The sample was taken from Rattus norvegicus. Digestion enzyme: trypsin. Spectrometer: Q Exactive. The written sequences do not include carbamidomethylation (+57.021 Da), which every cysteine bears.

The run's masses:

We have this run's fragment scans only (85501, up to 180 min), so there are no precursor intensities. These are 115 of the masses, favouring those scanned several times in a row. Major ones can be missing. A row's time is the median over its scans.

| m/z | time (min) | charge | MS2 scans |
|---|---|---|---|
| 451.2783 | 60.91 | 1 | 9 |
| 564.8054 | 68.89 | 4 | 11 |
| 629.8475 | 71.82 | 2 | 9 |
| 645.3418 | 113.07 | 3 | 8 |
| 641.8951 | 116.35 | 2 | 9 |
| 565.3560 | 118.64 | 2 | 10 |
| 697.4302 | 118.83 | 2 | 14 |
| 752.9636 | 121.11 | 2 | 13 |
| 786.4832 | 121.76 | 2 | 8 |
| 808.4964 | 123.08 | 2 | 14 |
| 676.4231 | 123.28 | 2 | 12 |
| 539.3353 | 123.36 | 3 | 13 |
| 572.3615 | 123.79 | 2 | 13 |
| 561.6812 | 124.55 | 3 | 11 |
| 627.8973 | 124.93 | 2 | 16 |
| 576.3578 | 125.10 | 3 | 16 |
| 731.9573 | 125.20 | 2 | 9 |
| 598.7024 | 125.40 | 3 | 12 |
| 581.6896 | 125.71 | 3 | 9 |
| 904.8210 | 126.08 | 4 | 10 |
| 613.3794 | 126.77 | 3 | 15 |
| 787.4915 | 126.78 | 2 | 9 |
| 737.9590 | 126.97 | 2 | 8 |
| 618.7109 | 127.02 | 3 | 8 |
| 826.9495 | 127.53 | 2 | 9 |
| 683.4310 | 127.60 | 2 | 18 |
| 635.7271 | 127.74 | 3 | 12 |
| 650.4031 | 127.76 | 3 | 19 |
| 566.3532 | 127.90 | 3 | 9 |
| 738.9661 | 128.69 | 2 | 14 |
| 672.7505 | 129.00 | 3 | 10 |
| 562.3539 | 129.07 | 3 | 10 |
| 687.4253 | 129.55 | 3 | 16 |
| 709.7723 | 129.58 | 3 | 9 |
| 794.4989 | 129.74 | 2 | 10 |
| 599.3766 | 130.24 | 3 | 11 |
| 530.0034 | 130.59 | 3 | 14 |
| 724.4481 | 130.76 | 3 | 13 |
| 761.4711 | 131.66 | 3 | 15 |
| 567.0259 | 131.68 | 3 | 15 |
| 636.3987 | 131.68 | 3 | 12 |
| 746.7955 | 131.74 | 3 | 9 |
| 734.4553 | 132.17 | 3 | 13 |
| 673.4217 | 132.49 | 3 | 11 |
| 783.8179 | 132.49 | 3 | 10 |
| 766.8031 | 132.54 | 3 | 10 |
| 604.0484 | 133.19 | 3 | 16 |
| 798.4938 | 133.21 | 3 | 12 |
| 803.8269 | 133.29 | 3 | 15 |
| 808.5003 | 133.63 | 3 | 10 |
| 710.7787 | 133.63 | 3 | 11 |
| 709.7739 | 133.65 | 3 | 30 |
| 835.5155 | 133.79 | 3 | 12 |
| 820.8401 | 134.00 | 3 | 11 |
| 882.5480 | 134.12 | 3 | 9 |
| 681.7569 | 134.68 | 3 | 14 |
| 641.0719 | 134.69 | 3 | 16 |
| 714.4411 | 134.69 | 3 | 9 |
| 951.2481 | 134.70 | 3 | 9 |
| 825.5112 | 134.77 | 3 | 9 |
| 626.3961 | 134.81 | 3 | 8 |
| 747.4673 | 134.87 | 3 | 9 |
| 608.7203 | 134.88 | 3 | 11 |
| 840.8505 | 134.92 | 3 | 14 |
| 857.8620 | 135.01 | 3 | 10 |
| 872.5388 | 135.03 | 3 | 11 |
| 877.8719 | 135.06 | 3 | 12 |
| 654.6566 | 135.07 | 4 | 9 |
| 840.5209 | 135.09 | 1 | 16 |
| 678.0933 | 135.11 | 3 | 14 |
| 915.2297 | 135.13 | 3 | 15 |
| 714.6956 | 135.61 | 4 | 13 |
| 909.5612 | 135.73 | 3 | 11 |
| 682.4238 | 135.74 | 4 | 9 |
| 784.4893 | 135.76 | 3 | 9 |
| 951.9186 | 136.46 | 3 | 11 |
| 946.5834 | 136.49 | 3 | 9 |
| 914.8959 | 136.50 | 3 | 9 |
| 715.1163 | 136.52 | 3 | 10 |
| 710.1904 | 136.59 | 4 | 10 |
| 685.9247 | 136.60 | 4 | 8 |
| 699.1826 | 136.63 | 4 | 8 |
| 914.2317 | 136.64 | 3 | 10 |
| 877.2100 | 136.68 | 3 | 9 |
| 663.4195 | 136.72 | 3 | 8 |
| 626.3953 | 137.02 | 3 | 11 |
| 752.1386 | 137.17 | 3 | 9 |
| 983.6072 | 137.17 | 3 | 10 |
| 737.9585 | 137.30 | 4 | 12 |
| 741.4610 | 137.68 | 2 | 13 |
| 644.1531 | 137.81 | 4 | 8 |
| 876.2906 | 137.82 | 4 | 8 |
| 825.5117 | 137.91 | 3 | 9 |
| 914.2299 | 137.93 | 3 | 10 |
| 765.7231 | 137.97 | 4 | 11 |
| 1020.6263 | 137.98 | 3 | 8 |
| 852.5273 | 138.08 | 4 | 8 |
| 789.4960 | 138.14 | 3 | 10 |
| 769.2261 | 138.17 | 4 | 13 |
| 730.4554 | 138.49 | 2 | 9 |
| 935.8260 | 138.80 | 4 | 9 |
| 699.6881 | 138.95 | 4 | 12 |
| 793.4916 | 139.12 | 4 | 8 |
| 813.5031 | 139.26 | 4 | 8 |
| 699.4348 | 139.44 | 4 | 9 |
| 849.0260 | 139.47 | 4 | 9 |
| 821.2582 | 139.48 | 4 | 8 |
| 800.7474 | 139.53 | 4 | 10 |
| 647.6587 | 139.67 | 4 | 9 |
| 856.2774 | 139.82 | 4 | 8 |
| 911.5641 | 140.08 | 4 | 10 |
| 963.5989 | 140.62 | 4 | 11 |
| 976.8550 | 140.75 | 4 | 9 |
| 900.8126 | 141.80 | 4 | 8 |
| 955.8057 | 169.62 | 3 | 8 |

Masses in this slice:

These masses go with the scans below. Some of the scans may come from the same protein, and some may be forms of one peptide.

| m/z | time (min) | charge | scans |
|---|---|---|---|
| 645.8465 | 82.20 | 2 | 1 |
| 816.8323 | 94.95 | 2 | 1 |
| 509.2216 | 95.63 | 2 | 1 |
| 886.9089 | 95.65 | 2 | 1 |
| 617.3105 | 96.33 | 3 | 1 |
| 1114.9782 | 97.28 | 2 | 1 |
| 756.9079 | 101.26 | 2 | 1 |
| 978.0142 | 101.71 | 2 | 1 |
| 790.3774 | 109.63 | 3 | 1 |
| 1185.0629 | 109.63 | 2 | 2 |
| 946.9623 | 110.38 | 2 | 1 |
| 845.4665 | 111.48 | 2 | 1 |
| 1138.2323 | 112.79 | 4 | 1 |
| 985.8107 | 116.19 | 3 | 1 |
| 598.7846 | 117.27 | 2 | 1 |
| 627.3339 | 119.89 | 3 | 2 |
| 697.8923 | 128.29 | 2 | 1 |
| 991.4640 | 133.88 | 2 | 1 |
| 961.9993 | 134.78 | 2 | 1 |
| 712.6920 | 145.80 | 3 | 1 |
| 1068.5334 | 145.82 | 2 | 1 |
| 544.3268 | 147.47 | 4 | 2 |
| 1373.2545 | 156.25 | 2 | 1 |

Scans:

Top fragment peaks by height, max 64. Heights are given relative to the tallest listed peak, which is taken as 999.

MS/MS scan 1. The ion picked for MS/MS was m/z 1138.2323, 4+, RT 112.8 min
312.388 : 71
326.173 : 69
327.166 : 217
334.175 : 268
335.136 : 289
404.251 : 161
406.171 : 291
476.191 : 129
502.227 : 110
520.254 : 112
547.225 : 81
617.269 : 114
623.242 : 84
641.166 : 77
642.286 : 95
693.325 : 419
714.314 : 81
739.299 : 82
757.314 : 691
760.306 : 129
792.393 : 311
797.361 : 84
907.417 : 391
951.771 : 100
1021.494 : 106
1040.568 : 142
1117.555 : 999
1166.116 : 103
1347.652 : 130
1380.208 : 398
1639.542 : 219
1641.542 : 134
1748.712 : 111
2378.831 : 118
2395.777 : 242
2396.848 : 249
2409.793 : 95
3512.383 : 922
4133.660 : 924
Putative IDs:
1. GYIWNYGAIPQTWEDPGHSDEHTGCCGDNDPIDVCEIGSK 0.60
Labelled peaks: y10 (1117.555); y31 (3512.383); int. PQTWED (757.314); y6 (693.325); y8 (907.417); y7 (792.393); int. NYGA (406.171); int. NYG (335.136); b3 (334.175); int. PQT (327.166); y4 (404.251); b12-NH3 (1347.652); b5-NH3 (617.269); b4 (520.254); int. PQTWE (642.286); int. PGHSDE (623.242); b6 (797.361); int. PIDVCE (714.314); int. DPI (326.173)

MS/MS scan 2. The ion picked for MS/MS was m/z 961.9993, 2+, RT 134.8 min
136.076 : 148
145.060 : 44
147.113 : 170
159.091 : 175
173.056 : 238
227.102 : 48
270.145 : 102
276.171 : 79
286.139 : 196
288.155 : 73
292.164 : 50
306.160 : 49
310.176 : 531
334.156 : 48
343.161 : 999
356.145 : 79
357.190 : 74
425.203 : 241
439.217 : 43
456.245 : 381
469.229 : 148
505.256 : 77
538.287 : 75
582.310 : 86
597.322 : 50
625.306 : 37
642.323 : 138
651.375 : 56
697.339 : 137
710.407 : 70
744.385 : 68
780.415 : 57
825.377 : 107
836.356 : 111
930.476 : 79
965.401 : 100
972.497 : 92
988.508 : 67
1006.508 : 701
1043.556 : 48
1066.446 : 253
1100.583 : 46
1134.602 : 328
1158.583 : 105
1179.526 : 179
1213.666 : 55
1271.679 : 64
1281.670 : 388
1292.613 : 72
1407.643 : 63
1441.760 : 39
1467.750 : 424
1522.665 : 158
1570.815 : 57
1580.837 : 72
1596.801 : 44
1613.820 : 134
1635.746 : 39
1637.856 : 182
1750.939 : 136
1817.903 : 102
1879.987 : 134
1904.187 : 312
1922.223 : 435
Putative IDs:
1. [Carbamyl]-EIGLWFKPEELIDYK 0.90
Labelled peaks: b3 (343.161); y8 (1006.508); y2 (310.176); y11 (1467.750); y10 (1281.670); b4 (456.245); y9 (1134.602); y3 (425.203); b1 (173.056); b2 (286.139); y13 (1637.856); Imm-W (159.091); y1 (147.113); int. PEEL (469.229); Imm-Y (136.076); b5 (642.323); int. PEELID (697.339); y14 (1750.939); b13 (1613.820); int. PEELI (582.310); int. PEE (356.145); int. FK (276.171); y4 (538.287); int. GLW (357.190); y12 (1580.837); y6 (780.415); y5 (651.375); y2-H2O (292.164); int. WF-CO (306.160); int. PE (227.102); int. WF (334.156); b13-NH3 (1596.801); a1 (145.060)

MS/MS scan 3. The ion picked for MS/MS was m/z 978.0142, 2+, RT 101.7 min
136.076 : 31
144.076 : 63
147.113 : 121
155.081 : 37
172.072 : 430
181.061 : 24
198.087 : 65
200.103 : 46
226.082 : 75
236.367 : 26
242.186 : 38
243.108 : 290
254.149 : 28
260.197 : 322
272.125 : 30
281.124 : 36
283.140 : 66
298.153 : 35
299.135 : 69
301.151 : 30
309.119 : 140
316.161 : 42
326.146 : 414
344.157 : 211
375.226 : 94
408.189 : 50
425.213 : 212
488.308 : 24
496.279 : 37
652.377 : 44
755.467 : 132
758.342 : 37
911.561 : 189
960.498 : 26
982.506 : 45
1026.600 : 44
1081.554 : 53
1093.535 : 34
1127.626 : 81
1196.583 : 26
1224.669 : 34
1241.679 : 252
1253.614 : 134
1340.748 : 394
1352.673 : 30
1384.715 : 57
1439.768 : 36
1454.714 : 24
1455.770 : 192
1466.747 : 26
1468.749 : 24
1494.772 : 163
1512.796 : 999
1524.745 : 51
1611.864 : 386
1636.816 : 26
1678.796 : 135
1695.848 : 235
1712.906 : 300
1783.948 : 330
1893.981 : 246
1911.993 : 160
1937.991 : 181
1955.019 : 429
Putative IDs:
1. [Carbamyl]-QATVGDVNTDRPGLLDLK 0.90
Labelled peaks: y14 (1512.796); b1 (172.072); parent (1955.019); b3-H2O (326.146); y12 (1340.748); y15 (1611.864); y17 (1783.948); y2 (260.197); y16 (1712.906); b2 (243.108); y11 (1241.679); b16 (1695.848); b4-H2O (425.213); b3 (344.157); y13 (1455.770); y8 (911.561); y14-H2O (1494.772); b16-NH3 (1678.796); y7 (755.467); y1 (147.113); y3 (375.226); y10 (1127.626); b2-NH3 (226.082); a1 (144.076); y9 (1026.600); a3 (316.161); y2-H2O (242.186); int. PG (155.081); y11-NH3 (1224.669); int. VGD (272.125); y4 (488.308)

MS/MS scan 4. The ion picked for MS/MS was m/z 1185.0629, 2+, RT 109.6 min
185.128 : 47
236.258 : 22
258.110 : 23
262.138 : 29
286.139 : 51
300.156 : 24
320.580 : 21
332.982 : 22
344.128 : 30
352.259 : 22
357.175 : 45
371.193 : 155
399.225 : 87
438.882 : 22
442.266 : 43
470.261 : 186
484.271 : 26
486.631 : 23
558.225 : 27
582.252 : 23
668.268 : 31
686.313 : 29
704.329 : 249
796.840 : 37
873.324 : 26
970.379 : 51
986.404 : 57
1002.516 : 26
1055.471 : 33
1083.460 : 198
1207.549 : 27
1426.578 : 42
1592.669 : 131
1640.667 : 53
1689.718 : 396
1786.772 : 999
Putative IDs:
1. AIVDALPPPCESACALPMDVDK 0.90
Labelled peaks: y16 (1786.772); y15 (1689.718); y6 (704.329); b5 (470.261); y14 (1592.669); b4 (399.225); int. VDA (286.139); b2 (185.128); a5 (442.266); y14^2 (796.840); int. PPPCES (668.268); int. PMD (344.128); y2 (262.138); y6-H2O (686.313); int. PMDVD (558.225); int. DAL (300.156)

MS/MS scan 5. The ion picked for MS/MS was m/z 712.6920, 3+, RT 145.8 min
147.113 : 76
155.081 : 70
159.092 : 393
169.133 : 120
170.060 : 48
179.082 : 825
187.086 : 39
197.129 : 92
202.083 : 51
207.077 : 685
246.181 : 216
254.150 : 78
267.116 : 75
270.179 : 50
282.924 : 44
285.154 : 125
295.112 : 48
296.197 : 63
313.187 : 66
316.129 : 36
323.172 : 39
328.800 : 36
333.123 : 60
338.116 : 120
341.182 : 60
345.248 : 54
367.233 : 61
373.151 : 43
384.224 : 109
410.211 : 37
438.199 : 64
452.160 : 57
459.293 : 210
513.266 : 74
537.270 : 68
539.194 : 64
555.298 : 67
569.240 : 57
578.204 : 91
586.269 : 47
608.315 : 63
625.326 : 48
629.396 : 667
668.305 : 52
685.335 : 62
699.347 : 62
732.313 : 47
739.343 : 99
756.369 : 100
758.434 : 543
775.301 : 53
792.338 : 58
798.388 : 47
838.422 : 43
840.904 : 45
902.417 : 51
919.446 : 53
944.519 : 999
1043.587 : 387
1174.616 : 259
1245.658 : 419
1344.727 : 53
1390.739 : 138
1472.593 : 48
Putative IDs:
1. [Carbamyl]-YMNSGPVVAMVWEGLNVVK 0.90
Labelled peaks: y8 (944.519); a1 (179.082); b1 (207.077); y6 (629.396); y7 (758.434); y11 (1245.658); Imm-W (159.092); y9 (1043.587); y10 (1174.616); y2 (246.181); y4 (459.293); int. GLN (285.154); int. PV-CO (169.133); b2 (338.116); int. GLNV (384.224); int. PV (197.129); b5-H2O (578.204); int. GPV (254.150); y1 (147.113); int. GP (155.081); int. NVV (313.187); b4 (539.194); int. PVV (296.197); int. PVVA (367.233); int. MNS (333.123); int. SGPV (341.182); b7 (792.338); b3 (452.160); y3 (345.248); b7-NH3 (775.301); y12 (1344.727); int. NS (202.083); int. VVA (270.179); int. WEG (373.151); int. WE (316.129)

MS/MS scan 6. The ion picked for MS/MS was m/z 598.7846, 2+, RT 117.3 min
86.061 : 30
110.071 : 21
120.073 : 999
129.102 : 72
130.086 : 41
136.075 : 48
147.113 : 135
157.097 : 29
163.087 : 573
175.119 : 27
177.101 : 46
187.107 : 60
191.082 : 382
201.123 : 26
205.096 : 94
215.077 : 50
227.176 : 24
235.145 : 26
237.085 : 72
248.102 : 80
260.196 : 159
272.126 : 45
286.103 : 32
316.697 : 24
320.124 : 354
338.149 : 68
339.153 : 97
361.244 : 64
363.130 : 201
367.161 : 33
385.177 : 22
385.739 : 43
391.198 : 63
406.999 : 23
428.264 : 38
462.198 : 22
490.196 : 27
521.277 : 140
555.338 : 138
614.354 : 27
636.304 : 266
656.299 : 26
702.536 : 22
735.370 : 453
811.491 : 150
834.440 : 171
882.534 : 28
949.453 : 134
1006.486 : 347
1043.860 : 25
Putative IDs:
1. [Carbamyl]-FGDVVDCTLK 0.85
Labelled peaks: a1 (163.087); y6 (735.370); b1 (191.082); y9 (1006.486); y5 (636.304); b3 (363.130); y7 (834.440); y2 (260.196); y4 (521.277); y1 (147.113); y8 (949.453); b2 (248.102); y1-H2O (129.102); y3 (361.244); int. GDV (272.126); y1-NH3 (130.086); int. DCTL (490.196); b4 (462.198)

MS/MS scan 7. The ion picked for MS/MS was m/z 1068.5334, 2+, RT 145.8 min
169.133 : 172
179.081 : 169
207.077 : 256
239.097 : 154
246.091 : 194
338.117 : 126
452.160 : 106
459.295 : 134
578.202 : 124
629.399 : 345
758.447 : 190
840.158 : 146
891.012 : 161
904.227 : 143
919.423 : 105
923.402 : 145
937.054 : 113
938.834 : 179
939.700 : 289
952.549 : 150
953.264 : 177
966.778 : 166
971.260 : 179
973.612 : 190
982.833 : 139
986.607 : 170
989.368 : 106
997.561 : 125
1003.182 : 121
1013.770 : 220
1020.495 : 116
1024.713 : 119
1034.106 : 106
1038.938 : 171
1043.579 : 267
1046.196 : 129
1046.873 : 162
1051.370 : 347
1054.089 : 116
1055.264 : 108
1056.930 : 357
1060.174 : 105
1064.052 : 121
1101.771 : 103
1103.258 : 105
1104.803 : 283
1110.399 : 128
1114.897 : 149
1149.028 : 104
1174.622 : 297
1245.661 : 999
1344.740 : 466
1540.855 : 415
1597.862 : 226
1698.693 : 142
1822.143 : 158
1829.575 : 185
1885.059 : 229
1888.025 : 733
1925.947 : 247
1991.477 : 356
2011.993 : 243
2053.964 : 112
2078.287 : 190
The same neutral mass as scan 5, at another charge and at about the same time. Recurring here: that scan's b3, y4, y6, y7, y9, y10, y11 and y12.
Putative IDs:
1. [Carbamyl]-YMNSGPVVAMVWEGLNVVK 0.85
Labelled peaks: y11 (1245.661); y12 (1344.740); y14 (1540.855); y6 (629.399); y10 (1174.622); y9 (1043.579); b1 (207.077); y15 (1597.862); y7 (758.447); a1 (179.081); y4 (459.295); b2 (338.117); b5-H2O (578.202); b3 (452.160)

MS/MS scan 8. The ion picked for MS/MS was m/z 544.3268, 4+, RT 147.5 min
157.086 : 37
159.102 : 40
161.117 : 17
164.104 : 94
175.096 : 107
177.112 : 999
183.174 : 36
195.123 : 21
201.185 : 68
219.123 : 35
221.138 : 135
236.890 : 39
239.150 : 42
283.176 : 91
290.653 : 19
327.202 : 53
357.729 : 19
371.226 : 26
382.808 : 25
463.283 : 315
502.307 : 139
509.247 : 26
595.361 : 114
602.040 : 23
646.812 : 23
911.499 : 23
Putative IDs: no reliable match

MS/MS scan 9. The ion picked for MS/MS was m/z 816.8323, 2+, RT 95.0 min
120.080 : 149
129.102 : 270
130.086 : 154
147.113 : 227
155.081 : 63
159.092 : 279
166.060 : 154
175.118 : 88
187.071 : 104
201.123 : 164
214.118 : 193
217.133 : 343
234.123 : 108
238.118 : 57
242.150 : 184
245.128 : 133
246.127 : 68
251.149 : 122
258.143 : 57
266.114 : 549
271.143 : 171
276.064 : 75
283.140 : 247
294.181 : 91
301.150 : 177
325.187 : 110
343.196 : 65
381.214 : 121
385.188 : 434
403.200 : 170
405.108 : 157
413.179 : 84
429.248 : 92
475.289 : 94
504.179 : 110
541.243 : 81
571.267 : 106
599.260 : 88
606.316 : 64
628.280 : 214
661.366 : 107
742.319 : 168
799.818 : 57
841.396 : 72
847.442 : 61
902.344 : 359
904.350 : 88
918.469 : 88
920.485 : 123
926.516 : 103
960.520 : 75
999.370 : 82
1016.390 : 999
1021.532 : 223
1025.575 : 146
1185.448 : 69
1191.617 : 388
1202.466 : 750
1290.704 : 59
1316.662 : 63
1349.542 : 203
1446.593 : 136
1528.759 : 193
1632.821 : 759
Putative IDs:
1. EGPFWNCNSCSFK 0.99
Labelled peaks: y8 (1016.390); y9 (1202.466); b3-H2O (266.114); y7 (902.344); int. PF-CO (217.133); Imm-W (159.092); y1-H2O (129.102); y1 (147.113); y5 (628.280); y10 (1349.542); y6 (742.319); y1-NH3 (130.086); Imm-F (120.080); y11 (1446.593); int. PF (245.128); y3 (381.214); b2 (187.071); y2 (294.181); b5-H2O (599.260); b4-H2O (413.179); y8-NH3 (999.370); y4 (541.243); y9-NH3 (1185.448); int. GP (155.081)

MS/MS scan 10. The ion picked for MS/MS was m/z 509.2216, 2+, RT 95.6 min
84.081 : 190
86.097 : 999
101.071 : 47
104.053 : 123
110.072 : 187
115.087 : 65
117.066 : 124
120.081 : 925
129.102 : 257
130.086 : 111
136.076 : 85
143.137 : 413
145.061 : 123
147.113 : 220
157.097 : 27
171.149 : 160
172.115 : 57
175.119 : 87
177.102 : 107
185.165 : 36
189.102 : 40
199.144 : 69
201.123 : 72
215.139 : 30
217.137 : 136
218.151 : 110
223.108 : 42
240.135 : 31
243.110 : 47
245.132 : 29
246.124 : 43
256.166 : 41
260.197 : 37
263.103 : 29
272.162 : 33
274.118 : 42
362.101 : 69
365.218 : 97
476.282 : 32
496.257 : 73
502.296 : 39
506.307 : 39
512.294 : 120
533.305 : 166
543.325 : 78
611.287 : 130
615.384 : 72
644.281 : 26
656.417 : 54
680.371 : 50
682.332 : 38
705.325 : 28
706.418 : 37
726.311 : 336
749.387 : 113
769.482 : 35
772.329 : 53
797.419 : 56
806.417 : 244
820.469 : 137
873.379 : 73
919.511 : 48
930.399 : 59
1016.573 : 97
Putative IDs:
1. SGFDDMFAK 0.99
Labelled peaks: Imm-F (120.081); y6 (726.311); y1-H2O (129.102); y1 (147.113); Imm-K-NH3 (84.081); y5 (611.287); a2 (117.066); b2 (145.061); Imm-M (104.053); y1-NH3 (130.086); y2 (218.151); y3 (365.218); y4 (496.257); y7 (873.379); y2-NH3 (201.123); int. DDM (362.101); y8 (930.399); b3-H2O (274.118)

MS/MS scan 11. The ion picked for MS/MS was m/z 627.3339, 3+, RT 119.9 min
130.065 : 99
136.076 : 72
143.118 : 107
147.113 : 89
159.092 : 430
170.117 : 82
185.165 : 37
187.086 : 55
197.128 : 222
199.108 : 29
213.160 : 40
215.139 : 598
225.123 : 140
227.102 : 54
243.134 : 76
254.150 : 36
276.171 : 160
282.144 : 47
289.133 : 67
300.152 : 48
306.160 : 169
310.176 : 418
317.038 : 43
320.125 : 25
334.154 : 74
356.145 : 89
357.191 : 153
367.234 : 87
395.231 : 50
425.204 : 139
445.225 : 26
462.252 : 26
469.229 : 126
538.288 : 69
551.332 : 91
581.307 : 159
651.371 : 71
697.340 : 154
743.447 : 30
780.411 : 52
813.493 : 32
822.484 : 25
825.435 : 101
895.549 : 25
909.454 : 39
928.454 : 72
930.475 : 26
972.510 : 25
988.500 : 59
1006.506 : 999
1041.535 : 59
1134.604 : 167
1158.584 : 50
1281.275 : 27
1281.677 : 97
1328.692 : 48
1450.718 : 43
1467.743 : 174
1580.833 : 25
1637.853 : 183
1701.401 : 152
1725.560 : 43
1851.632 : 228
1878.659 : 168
Compared with scan 2, this peptide measures about 43.00 Da lighter. Shared peaks include that scan's y5, y6, y8, y9, y10, y11, y12 and y13. Moved by the same mass: scan 2's b2 to 243.134, b3 to 300.152.
Putative IDs:
1. EIGLWFKPEELIDYK 0.99
Labelled peaks: y8 (1006.506); a2 (215.139); Imm-W (159.092); y2 (310.176); y13 (1637.853); y11 (1467.743); int. WF-CO (306.160); y9 (1134.604); int. FK (276.171); b5-H2O (581.307); int. PEELID (697.340); int. GLW (357.191); b2-H2O (225.123); y3 (425.204); int. PEEL (469.229); y10 (1281.677); y1 (147.113); int. PEE (356.145); b2 (243.134); int. WF (334.154); Imm-Y (136.076); y5 (651.371); y4 (538.288); y8-H2O (988.500); int. PE (227.102); y6 (780.411); b4-H2O (395.231); b3 (300.152); b3-H2O (282.144); y11-NH3 (1450.718); y7 (909.454); int. PE-CO (199.108); int. WFK (462.252); y12 (1580.833)

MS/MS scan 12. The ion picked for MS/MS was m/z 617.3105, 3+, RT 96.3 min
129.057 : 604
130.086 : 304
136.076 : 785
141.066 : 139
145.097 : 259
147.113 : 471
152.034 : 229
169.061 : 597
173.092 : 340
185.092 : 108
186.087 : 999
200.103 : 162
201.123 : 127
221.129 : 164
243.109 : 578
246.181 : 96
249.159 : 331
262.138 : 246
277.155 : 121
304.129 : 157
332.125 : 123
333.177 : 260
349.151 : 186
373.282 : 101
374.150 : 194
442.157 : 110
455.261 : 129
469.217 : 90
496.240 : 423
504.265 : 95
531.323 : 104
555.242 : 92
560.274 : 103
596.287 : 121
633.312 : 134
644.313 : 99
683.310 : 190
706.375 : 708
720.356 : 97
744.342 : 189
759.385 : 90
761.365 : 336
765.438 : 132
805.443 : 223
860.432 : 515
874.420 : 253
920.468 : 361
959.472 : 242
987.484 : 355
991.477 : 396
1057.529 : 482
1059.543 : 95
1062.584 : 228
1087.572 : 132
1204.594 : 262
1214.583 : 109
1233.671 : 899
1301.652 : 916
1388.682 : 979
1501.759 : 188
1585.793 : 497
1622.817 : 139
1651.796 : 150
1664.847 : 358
Putative IDs:
1. GQYISPFHDVPIYADK 0.99
Labelled peaks: b2 (186.087); y12 (1388.682); y11 (1301.652); Imm-Y (136.076); y6 (706.375); b2-NH3 (169.061); y9 (1057.529); y1 (147.113); y4 (496.240); y8 (920.468); y14 (1664.847); int. YI-CO (249.159); y1-NH3 (130.086); y10 (1204.594); y3 (333.177); y2 (262.138); y7 (805.443); y13 (1501.759); b3 (349.151); int. IS (201.123); b3-NH3 (332.125); int. YI (277.155); int. SP (185.092); int. PIYAD (560.274); b13^2 (759.385); int. SPFH (469.217)

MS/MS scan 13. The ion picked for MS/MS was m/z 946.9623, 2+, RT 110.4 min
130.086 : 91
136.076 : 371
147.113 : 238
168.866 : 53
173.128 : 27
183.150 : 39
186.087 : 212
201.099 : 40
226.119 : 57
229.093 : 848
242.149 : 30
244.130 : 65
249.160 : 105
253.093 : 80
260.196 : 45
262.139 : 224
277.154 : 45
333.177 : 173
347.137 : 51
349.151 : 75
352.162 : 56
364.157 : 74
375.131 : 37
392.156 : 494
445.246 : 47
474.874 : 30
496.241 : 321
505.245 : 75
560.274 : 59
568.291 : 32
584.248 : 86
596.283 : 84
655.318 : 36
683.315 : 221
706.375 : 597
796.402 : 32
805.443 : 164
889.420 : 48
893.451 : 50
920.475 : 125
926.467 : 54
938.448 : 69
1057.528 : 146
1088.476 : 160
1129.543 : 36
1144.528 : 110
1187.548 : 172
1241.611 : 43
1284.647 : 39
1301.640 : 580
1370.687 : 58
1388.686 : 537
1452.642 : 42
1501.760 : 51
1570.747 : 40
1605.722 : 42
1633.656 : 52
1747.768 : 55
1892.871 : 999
Relative to scan 12, the neutral mass is about 43.00 Da heavier. Recurring here: that scan's y4, y6, y7, y8, y9, y11, y12 and y13. Moved by the same mass: scan 12's b2 to 229.093, b3 to 392.156.
Putative IDs:
1. [Carbamyl]-GQYISPFHDVPIYADK 0.85
Labelled peaks: b2 (229.093); y6 (706.375); y11 (1301.640); y12 (1388.686); b3 (392.156); Imm-Y (136.076); y4 (496.241); y1 (147.113); y2 (262.139); y3 (333.177); b10 (1187.548); y7 (805.443); b9 (1088.476); y9 (1057.528); y8 (920.475); int. YI-CO (249.160); y1-NH3 (130.086); int. PFHDV (596.283); int. HD (253.093); b4 (505.245); a3 (364.157); parent-NH3^2 (938.448); y2-H2O (244.130); int. PIYAD (560.274); y12-H2O (1370.687); int. HDV (352.162); y13 (1501.760); int. ISPF (445.246); int. YI (277.154); a2 (201.099); b3-NH3 (375.131)

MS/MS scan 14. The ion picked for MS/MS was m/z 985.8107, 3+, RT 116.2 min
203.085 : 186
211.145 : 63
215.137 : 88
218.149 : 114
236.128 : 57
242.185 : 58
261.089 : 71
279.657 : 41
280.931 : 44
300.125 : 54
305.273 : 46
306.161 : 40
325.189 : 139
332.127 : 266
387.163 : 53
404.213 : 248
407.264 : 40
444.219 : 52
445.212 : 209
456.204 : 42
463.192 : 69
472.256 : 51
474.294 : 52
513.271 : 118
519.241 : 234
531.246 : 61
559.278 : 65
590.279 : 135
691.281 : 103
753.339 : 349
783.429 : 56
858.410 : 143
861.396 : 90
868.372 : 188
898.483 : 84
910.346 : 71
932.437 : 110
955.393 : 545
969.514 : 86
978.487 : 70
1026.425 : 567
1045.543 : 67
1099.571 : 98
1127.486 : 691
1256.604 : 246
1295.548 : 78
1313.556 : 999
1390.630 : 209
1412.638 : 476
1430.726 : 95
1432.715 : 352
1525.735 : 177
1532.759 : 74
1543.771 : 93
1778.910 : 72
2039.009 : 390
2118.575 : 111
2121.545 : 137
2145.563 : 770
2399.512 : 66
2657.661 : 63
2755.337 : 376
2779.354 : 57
Putative IDs:
1. AMELKPLNFSNNALVWTASDYADGEAK 0.99
Labelled peaks: y12 (1313.556); y11 (1127.486); y10 (1026.425); y9 (955.393); y13 (1412.638); y7 (753.339); b3 (332.127); y4 (404.213); y5 (519.241); b4 (445.212); y8 (868.372); b2 (203.085); y14 (1525.735); int. PLN (325.189); y6 (590.279); y2 (218.149); b13 (1430.726); b14 (1543.771); y12-H2O (1295.548); int. ME (261.089); int. NFSN (463.192); int. PL (211.145); int. LK (242.185); b7 (783.429); int. SNNA (387.163); int. PLNF (472.256)

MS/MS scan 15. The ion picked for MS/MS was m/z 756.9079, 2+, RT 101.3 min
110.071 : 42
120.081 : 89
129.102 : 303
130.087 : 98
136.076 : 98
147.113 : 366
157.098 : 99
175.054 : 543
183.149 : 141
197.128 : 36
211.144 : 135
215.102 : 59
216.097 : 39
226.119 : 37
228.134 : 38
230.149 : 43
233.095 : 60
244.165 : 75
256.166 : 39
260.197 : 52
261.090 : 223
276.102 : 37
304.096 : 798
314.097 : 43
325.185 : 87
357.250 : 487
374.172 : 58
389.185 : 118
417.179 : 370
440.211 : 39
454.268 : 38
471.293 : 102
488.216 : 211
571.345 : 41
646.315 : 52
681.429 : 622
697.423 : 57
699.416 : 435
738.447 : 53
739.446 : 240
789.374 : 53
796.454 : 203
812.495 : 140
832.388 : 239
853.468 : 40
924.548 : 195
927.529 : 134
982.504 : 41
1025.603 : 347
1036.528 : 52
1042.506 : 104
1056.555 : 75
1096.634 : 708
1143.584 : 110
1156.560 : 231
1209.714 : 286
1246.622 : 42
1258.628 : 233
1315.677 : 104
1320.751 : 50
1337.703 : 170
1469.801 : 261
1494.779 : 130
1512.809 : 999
Putative IDs:
1. [Carbamyl]-MEIATKDPLNPIK 0.90
Labelled peaks: parent (1512.809); b2 (304.096); y10 (1096.634); y6 (681.429); b1 (175.054); y3 (357.250); b3 (417.179); y1 (147.113); y9 (1025.603); y1-H2O (129.102); y11 (1209.714); b7 (832.388); b10 (1156.560); b4 (488.216); y7 (796.454); y8 (924.548); int. PL-CO (183.149); int. PL (211.144); a3 (389.185); y4 (471.293); y1-NH3 (130.087); int. PLN (325.185); y2 (260.197); y12-H2O (1320.751); int. TK (230.149); int. DPLN (440.211); int. LN (228.134); y4-NH3 (454.268); a2 (276.102)

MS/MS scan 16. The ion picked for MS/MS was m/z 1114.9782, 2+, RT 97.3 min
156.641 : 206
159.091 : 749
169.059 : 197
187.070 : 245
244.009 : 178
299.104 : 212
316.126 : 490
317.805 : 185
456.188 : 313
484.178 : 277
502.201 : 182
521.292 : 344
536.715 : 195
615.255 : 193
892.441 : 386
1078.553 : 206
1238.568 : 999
Putative IDs:
1. EGEWECTVCSVQNESSSLK 0.90
Labelled peaks: y11 (1238.568); Imm-W (159.091); y8 (892.441); y5 (521.292); b4-H2O (484.178); b2 (187.070); y10 (1078.553); b2-H2O (169.059); b4 (502.201)

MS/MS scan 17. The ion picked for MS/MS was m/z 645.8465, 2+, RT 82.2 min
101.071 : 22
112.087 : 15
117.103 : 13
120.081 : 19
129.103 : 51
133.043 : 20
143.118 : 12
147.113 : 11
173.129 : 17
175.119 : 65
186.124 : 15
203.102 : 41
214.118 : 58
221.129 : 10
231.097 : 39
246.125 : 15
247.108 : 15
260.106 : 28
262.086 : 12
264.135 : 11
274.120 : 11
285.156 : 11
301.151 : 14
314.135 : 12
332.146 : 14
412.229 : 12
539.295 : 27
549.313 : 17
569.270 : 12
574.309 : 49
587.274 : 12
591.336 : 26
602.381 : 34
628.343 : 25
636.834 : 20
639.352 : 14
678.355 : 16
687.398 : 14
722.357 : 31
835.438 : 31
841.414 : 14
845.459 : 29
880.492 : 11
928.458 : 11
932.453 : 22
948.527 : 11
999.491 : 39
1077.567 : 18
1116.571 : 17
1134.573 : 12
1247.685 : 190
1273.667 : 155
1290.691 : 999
Putative IDs:
1. VNELIAAGQYGR 0.90
Labelled peaks: y1 (175.119); b2 (214.118); y7 (722.357); y8 (835.438); y10^2 (539.295); Imm-Q (101.071); parent-H2O^2 (636.834); y10 (1077.567); b11 (1116.571); a2 (186.124); Imm-R-NH3 (112.087); y9 (948.527)

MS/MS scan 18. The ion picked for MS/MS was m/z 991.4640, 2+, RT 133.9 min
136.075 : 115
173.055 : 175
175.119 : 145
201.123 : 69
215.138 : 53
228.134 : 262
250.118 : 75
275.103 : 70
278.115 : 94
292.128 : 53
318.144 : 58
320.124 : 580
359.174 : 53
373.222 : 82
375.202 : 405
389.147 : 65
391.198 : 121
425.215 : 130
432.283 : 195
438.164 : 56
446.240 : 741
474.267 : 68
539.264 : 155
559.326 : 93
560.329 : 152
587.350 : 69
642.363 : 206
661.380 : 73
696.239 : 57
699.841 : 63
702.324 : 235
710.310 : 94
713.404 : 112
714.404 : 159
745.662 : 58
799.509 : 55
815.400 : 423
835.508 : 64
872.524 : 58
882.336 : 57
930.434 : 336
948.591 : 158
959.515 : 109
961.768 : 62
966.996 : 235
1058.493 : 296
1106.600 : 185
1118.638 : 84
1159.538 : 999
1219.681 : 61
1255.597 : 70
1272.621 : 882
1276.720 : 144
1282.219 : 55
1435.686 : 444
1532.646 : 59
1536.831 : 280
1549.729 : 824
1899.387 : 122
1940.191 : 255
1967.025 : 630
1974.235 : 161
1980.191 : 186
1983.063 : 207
Putative IDs:
1. DGFINYLTQDLYNSYR 0.99
Labelled peaks: y9 (1159.538); y10 (1272.621); y12 (1549.729); b3 (320.124); y11 (1435.686); y6 (815.400); int. FIN (375.202); y7 (930.434); y8 (1058.493); int. IN (228.134); y5 (702.324); b2 (173.055); y4 (539.264); y1 (175.119); y3 (425.215); int. INY (391.198); Imm-Y (136.075); b6 (710.310); int. NY (278.115); int. NY-CO (250.118); y10-NH3 (1255.597); int. LT (215.138); a3 (292.128)

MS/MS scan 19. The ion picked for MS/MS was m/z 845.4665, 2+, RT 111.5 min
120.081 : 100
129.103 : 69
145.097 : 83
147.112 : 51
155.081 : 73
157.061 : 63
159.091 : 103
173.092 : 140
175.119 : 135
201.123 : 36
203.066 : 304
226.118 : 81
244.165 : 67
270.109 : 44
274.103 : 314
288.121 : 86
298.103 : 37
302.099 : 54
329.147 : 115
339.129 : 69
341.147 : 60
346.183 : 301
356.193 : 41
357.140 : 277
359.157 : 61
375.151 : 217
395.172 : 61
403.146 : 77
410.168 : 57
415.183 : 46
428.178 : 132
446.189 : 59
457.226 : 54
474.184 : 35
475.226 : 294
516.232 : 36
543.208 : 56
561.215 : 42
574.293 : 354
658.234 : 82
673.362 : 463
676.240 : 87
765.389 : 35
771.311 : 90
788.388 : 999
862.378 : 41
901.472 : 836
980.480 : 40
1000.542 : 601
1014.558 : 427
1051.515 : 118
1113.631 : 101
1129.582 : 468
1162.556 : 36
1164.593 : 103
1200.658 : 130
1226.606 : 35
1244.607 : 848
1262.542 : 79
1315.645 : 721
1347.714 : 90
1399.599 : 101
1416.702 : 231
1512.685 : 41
Putative IDs:
1. LASAFSLPISESLAQR 0.90
Labelled peaks: y9 (1000.542); y1 (175.119); y11 (1200.658); y10 (1113.631); Imm-F (120.081); a3 (244.165)
Likely interfering peptide: SDATADDLIDVVEGNR, 2+, precursor 845.40. Ions: b2 (203.066); b3 (274.103); y3 (346.183); b4 (375.151); b5 (446.189); y4 (475.226); b6 (561.215); y5 (574.293); y6 (673.362); b7 (676.240); y7 (788.388); y8 (901.472); y9 (1014.558); y10 (1129.582); y11 (1244.607); y12 (1315.645); y13 (1416.702)

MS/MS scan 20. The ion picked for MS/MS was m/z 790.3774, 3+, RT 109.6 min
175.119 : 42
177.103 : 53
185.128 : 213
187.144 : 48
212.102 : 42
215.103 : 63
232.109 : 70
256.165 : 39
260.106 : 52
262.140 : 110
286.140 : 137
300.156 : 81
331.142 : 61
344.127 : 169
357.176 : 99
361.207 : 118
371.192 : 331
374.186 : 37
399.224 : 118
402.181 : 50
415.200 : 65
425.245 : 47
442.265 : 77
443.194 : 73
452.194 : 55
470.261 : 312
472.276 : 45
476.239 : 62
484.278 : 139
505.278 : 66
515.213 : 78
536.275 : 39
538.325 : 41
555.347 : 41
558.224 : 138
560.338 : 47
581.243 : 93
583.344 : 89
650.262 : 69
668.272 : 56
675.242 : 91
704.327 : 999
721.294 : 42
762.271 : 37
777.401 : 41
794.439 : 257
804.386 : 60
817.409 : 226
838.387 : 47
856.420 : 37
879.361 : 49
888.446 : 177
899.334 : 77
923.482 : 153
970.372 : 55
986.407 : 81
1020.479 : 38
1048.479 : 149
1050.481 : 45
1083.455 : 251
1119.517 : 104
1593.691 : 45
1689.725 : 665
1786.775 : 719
The same neutral mass as scan 4, in a different charge state and at about the same time. Shared peaks include scan 4's b2, b4, b5, y2, y6, y15 and y16.
Putative IDs:
1. AIVDALPPPCESACALPMDVDK 0.99
Labelled peaks: y6 (704.327); y16 (1786.775); y15 (1689.725); b5 (470.261); y7 (817.409); b2 (185.128); y8 (888.446); int. PMD (344.127); y9 (1048.479); int. PMDVD (558.224); int. VDA (286.140); y3 (361.207); b4 (399.224); y2 (262.140); y10 (1119.517); b6 (583.344); int. DAL (300.156); a5 (442.265); int. PMDV (443.194); int. VD (215.103); y4 (476.239); int. PPPCES (668.272); int. PPPC (452.194); a6 (555.347)

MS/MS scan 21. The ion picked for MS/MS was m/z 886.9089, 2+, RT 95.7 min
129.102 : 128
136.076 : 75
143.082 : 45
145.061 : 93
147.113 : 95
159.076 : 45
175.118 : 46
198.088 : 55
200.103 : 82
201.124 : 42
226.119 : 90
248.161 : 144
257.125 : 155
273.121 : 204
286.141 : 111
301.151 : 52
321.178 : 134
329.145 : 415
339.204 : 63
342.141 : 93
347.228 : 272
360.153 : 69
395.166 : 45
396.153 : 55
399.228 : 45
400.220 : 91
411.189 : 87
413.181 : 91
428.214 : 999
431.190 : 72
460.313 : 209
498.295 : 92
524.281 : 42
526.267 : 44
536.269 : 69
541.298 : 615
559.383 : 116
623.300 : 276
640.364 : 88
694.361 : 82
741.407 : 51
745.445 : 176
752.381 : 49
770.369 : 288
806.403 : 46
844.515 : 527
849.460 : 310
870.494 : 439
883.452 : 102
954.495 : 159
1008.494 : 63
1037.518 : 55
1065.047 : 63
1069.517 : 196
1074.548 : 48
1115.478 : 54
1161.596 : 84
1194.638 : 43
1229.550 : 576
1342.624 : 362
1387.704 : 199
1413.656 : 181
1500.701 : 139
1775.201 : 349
Putative IDs:
1. SGQSALCDALFSSQSSK 0.99
Labelled peaks: y11 (1229.550); y12 (1342.624); y7 (770.369); y6 (623.300); b3 (273.121); y10 (1069.517); y9 (954.495); y14 (1500.701); y3 (321.178); y1-H2O (129.102); y8 (883.452); y1 (147.113); b4-H2O (342.141); b2 (145.061); int. QSAL (400.220); b5-H2O (413.181); b5 (431.190); b4 (360.153); y5 (536.269); b6-H2O (526.267)

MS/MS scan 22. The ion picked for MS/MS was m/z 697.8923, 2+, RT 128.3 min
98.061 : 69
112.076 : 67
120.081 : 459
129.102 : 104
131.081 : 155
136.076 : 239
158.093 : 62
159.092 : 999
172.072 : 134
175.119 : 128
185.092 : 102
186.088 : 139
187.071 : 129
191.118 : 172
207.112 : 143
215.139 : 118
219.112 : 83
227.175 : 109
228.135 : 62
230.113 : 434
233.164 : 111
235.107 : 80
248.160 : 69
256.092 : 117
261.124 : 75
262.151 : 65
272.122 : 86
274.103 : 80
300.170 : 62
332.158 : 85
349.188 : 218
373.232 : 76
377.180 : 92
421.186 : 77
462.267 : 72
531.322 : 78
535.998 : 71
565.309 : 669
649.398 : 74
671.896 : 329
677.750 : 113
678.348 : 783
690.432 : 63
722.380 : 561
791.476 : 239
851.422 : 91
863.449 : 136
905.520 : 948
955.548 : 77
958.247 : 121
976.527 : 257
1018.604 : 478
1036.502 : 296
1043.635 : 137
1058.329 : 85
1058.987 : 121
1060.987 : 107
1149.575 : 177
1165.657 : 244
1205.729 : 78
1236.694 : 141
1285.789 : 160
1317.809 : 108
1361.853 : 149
Putative IDs:
1. SAAFLNLIGFVSR 0.99
Labelled peaks: y8 (905.520); y5 (565.309); y9 (1018.604); Imm-F (120.081); b3 (230.113); y7 (791.476); a4 (349.188); a2 (131.081); y1 (175.119); b4 (377.180); y2 (262.151); y1-NH3 (158.093)
Likely interfering peptide: DASVAEAWLLGQEPYLSSR, 3+, precursor 698.02. Ions: b2 (187.071); b3 (274.103); y4 (462.267); y6 (722.380); y7 (851.422); y9 (1036.502)

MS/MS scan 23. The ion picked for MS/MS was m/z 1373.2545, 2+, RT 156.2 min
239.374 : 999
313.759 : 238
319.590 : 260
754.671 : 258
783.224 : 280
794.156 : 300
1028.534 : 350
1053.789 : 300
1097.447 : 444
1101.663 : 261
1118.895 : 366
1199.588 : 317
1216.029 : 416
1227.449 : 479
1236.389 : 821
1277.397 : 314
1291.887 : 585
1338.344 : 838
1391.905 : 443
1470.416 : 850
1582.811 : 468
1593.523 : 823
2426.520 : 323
Putative IDs: unidentified

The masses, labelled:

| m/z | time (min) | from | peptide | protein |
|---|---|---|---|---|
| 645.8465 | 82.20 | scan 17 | VNELIAAGQYGR | Mrpl21 |
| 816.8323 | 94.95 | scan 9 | EGPFWNCNSCSFK | Ranbp2 |
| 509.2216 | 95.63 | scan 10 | SGFDDMFAK | Ranbp2 |
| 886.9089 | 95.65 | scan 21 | SGQSALCDALFSSQSSK | Ranbp2 |
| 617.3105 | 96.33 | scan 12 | GQYISPFHDVPIYADK | Ppa1 |
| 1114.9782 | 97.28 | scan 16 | EGEWECTVCSVQNESSSLK | Ranbp2 |
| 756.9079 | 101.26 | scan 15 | [Carbamyl]-MEIATKDPLNPIK | Ppa1 |
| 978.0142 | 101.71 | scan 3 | [Carbamyl]-QATVGDVNTDRPGLLDLK | Dbi |
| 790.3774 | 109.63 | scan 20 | AIVDALPPPCESACALPMDVDK | Ppa1 |
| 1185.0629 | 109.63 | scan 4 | AIVDALPPPCESACALPMDVDK | Ppa1 |
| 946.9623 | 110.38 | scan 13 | [Carbamyl]-GQYISPFHDVPIYADK | Ppa1 |
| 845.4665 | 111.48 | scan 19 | LASAFSLPISESLAQR | Ptcd3 |
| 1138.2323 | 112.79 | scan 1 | GYIWNYGAIPQTWEDPGHSDEHTGCCGDNDPIDVCEIGSK (uncertain) | Ppa1, if the peptide is right |
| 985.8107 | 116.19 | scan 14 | AMELKPLNFSNNALVWTASDYADGEAK | Ranbp2 |
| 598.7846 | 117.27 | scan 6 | [Carbamyl]-FGDVVDCTLK | Hnrnpd |
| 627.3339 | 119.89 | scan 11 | EIGLWFKPEELIDYK | Nme2 |
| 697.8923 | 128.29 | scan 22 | SAAFLNLIGFVSR | Blvra |
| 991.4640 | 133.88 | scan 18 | DGFINYLTQDLYNSYR | Spint1 |
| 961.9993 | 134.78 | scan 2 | [Carbamyl]-EIGLWFKPEELIDYK | Nme2 |
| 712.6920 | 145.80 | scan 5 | [Carbamyl]-YMNSGPVVAMVWEGLNVVK | Nme2 |
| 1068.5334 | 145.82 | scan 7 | [Carbamyl]-YMNSGPVVAMVWEGLNVVK | Nme2 |
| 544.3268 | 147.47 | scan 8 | not assigned | - |
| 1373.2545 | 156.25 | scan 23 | not assigned | - |

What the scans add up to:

- Scans 2, 5, 7 and 11: 2 peptides of Nucleoside diphosphate kinase B (Nme2, P19804). These scans cover residues 67-85 and 129-143 of its 152 residues.
- Scans 4, 12, 13, 15 and 20: 3 peptides of inorganic diphosphatase (Ppa1, Q499R7). These scans cover residues 68-83, 100-112 and 303-324 of its 331 residues. Scan 1 may belong here too.
- Scans 9, 10, 14, 16 and 21: 5 peptides of E3 SUMO-protein ligase RanBP2 (Ranbp2, A0A8I5YC36). These scans cover residues 380-396, 1346-1358, 1524-1532, 1656-1674 and 2880-2906 of its 3114 residues.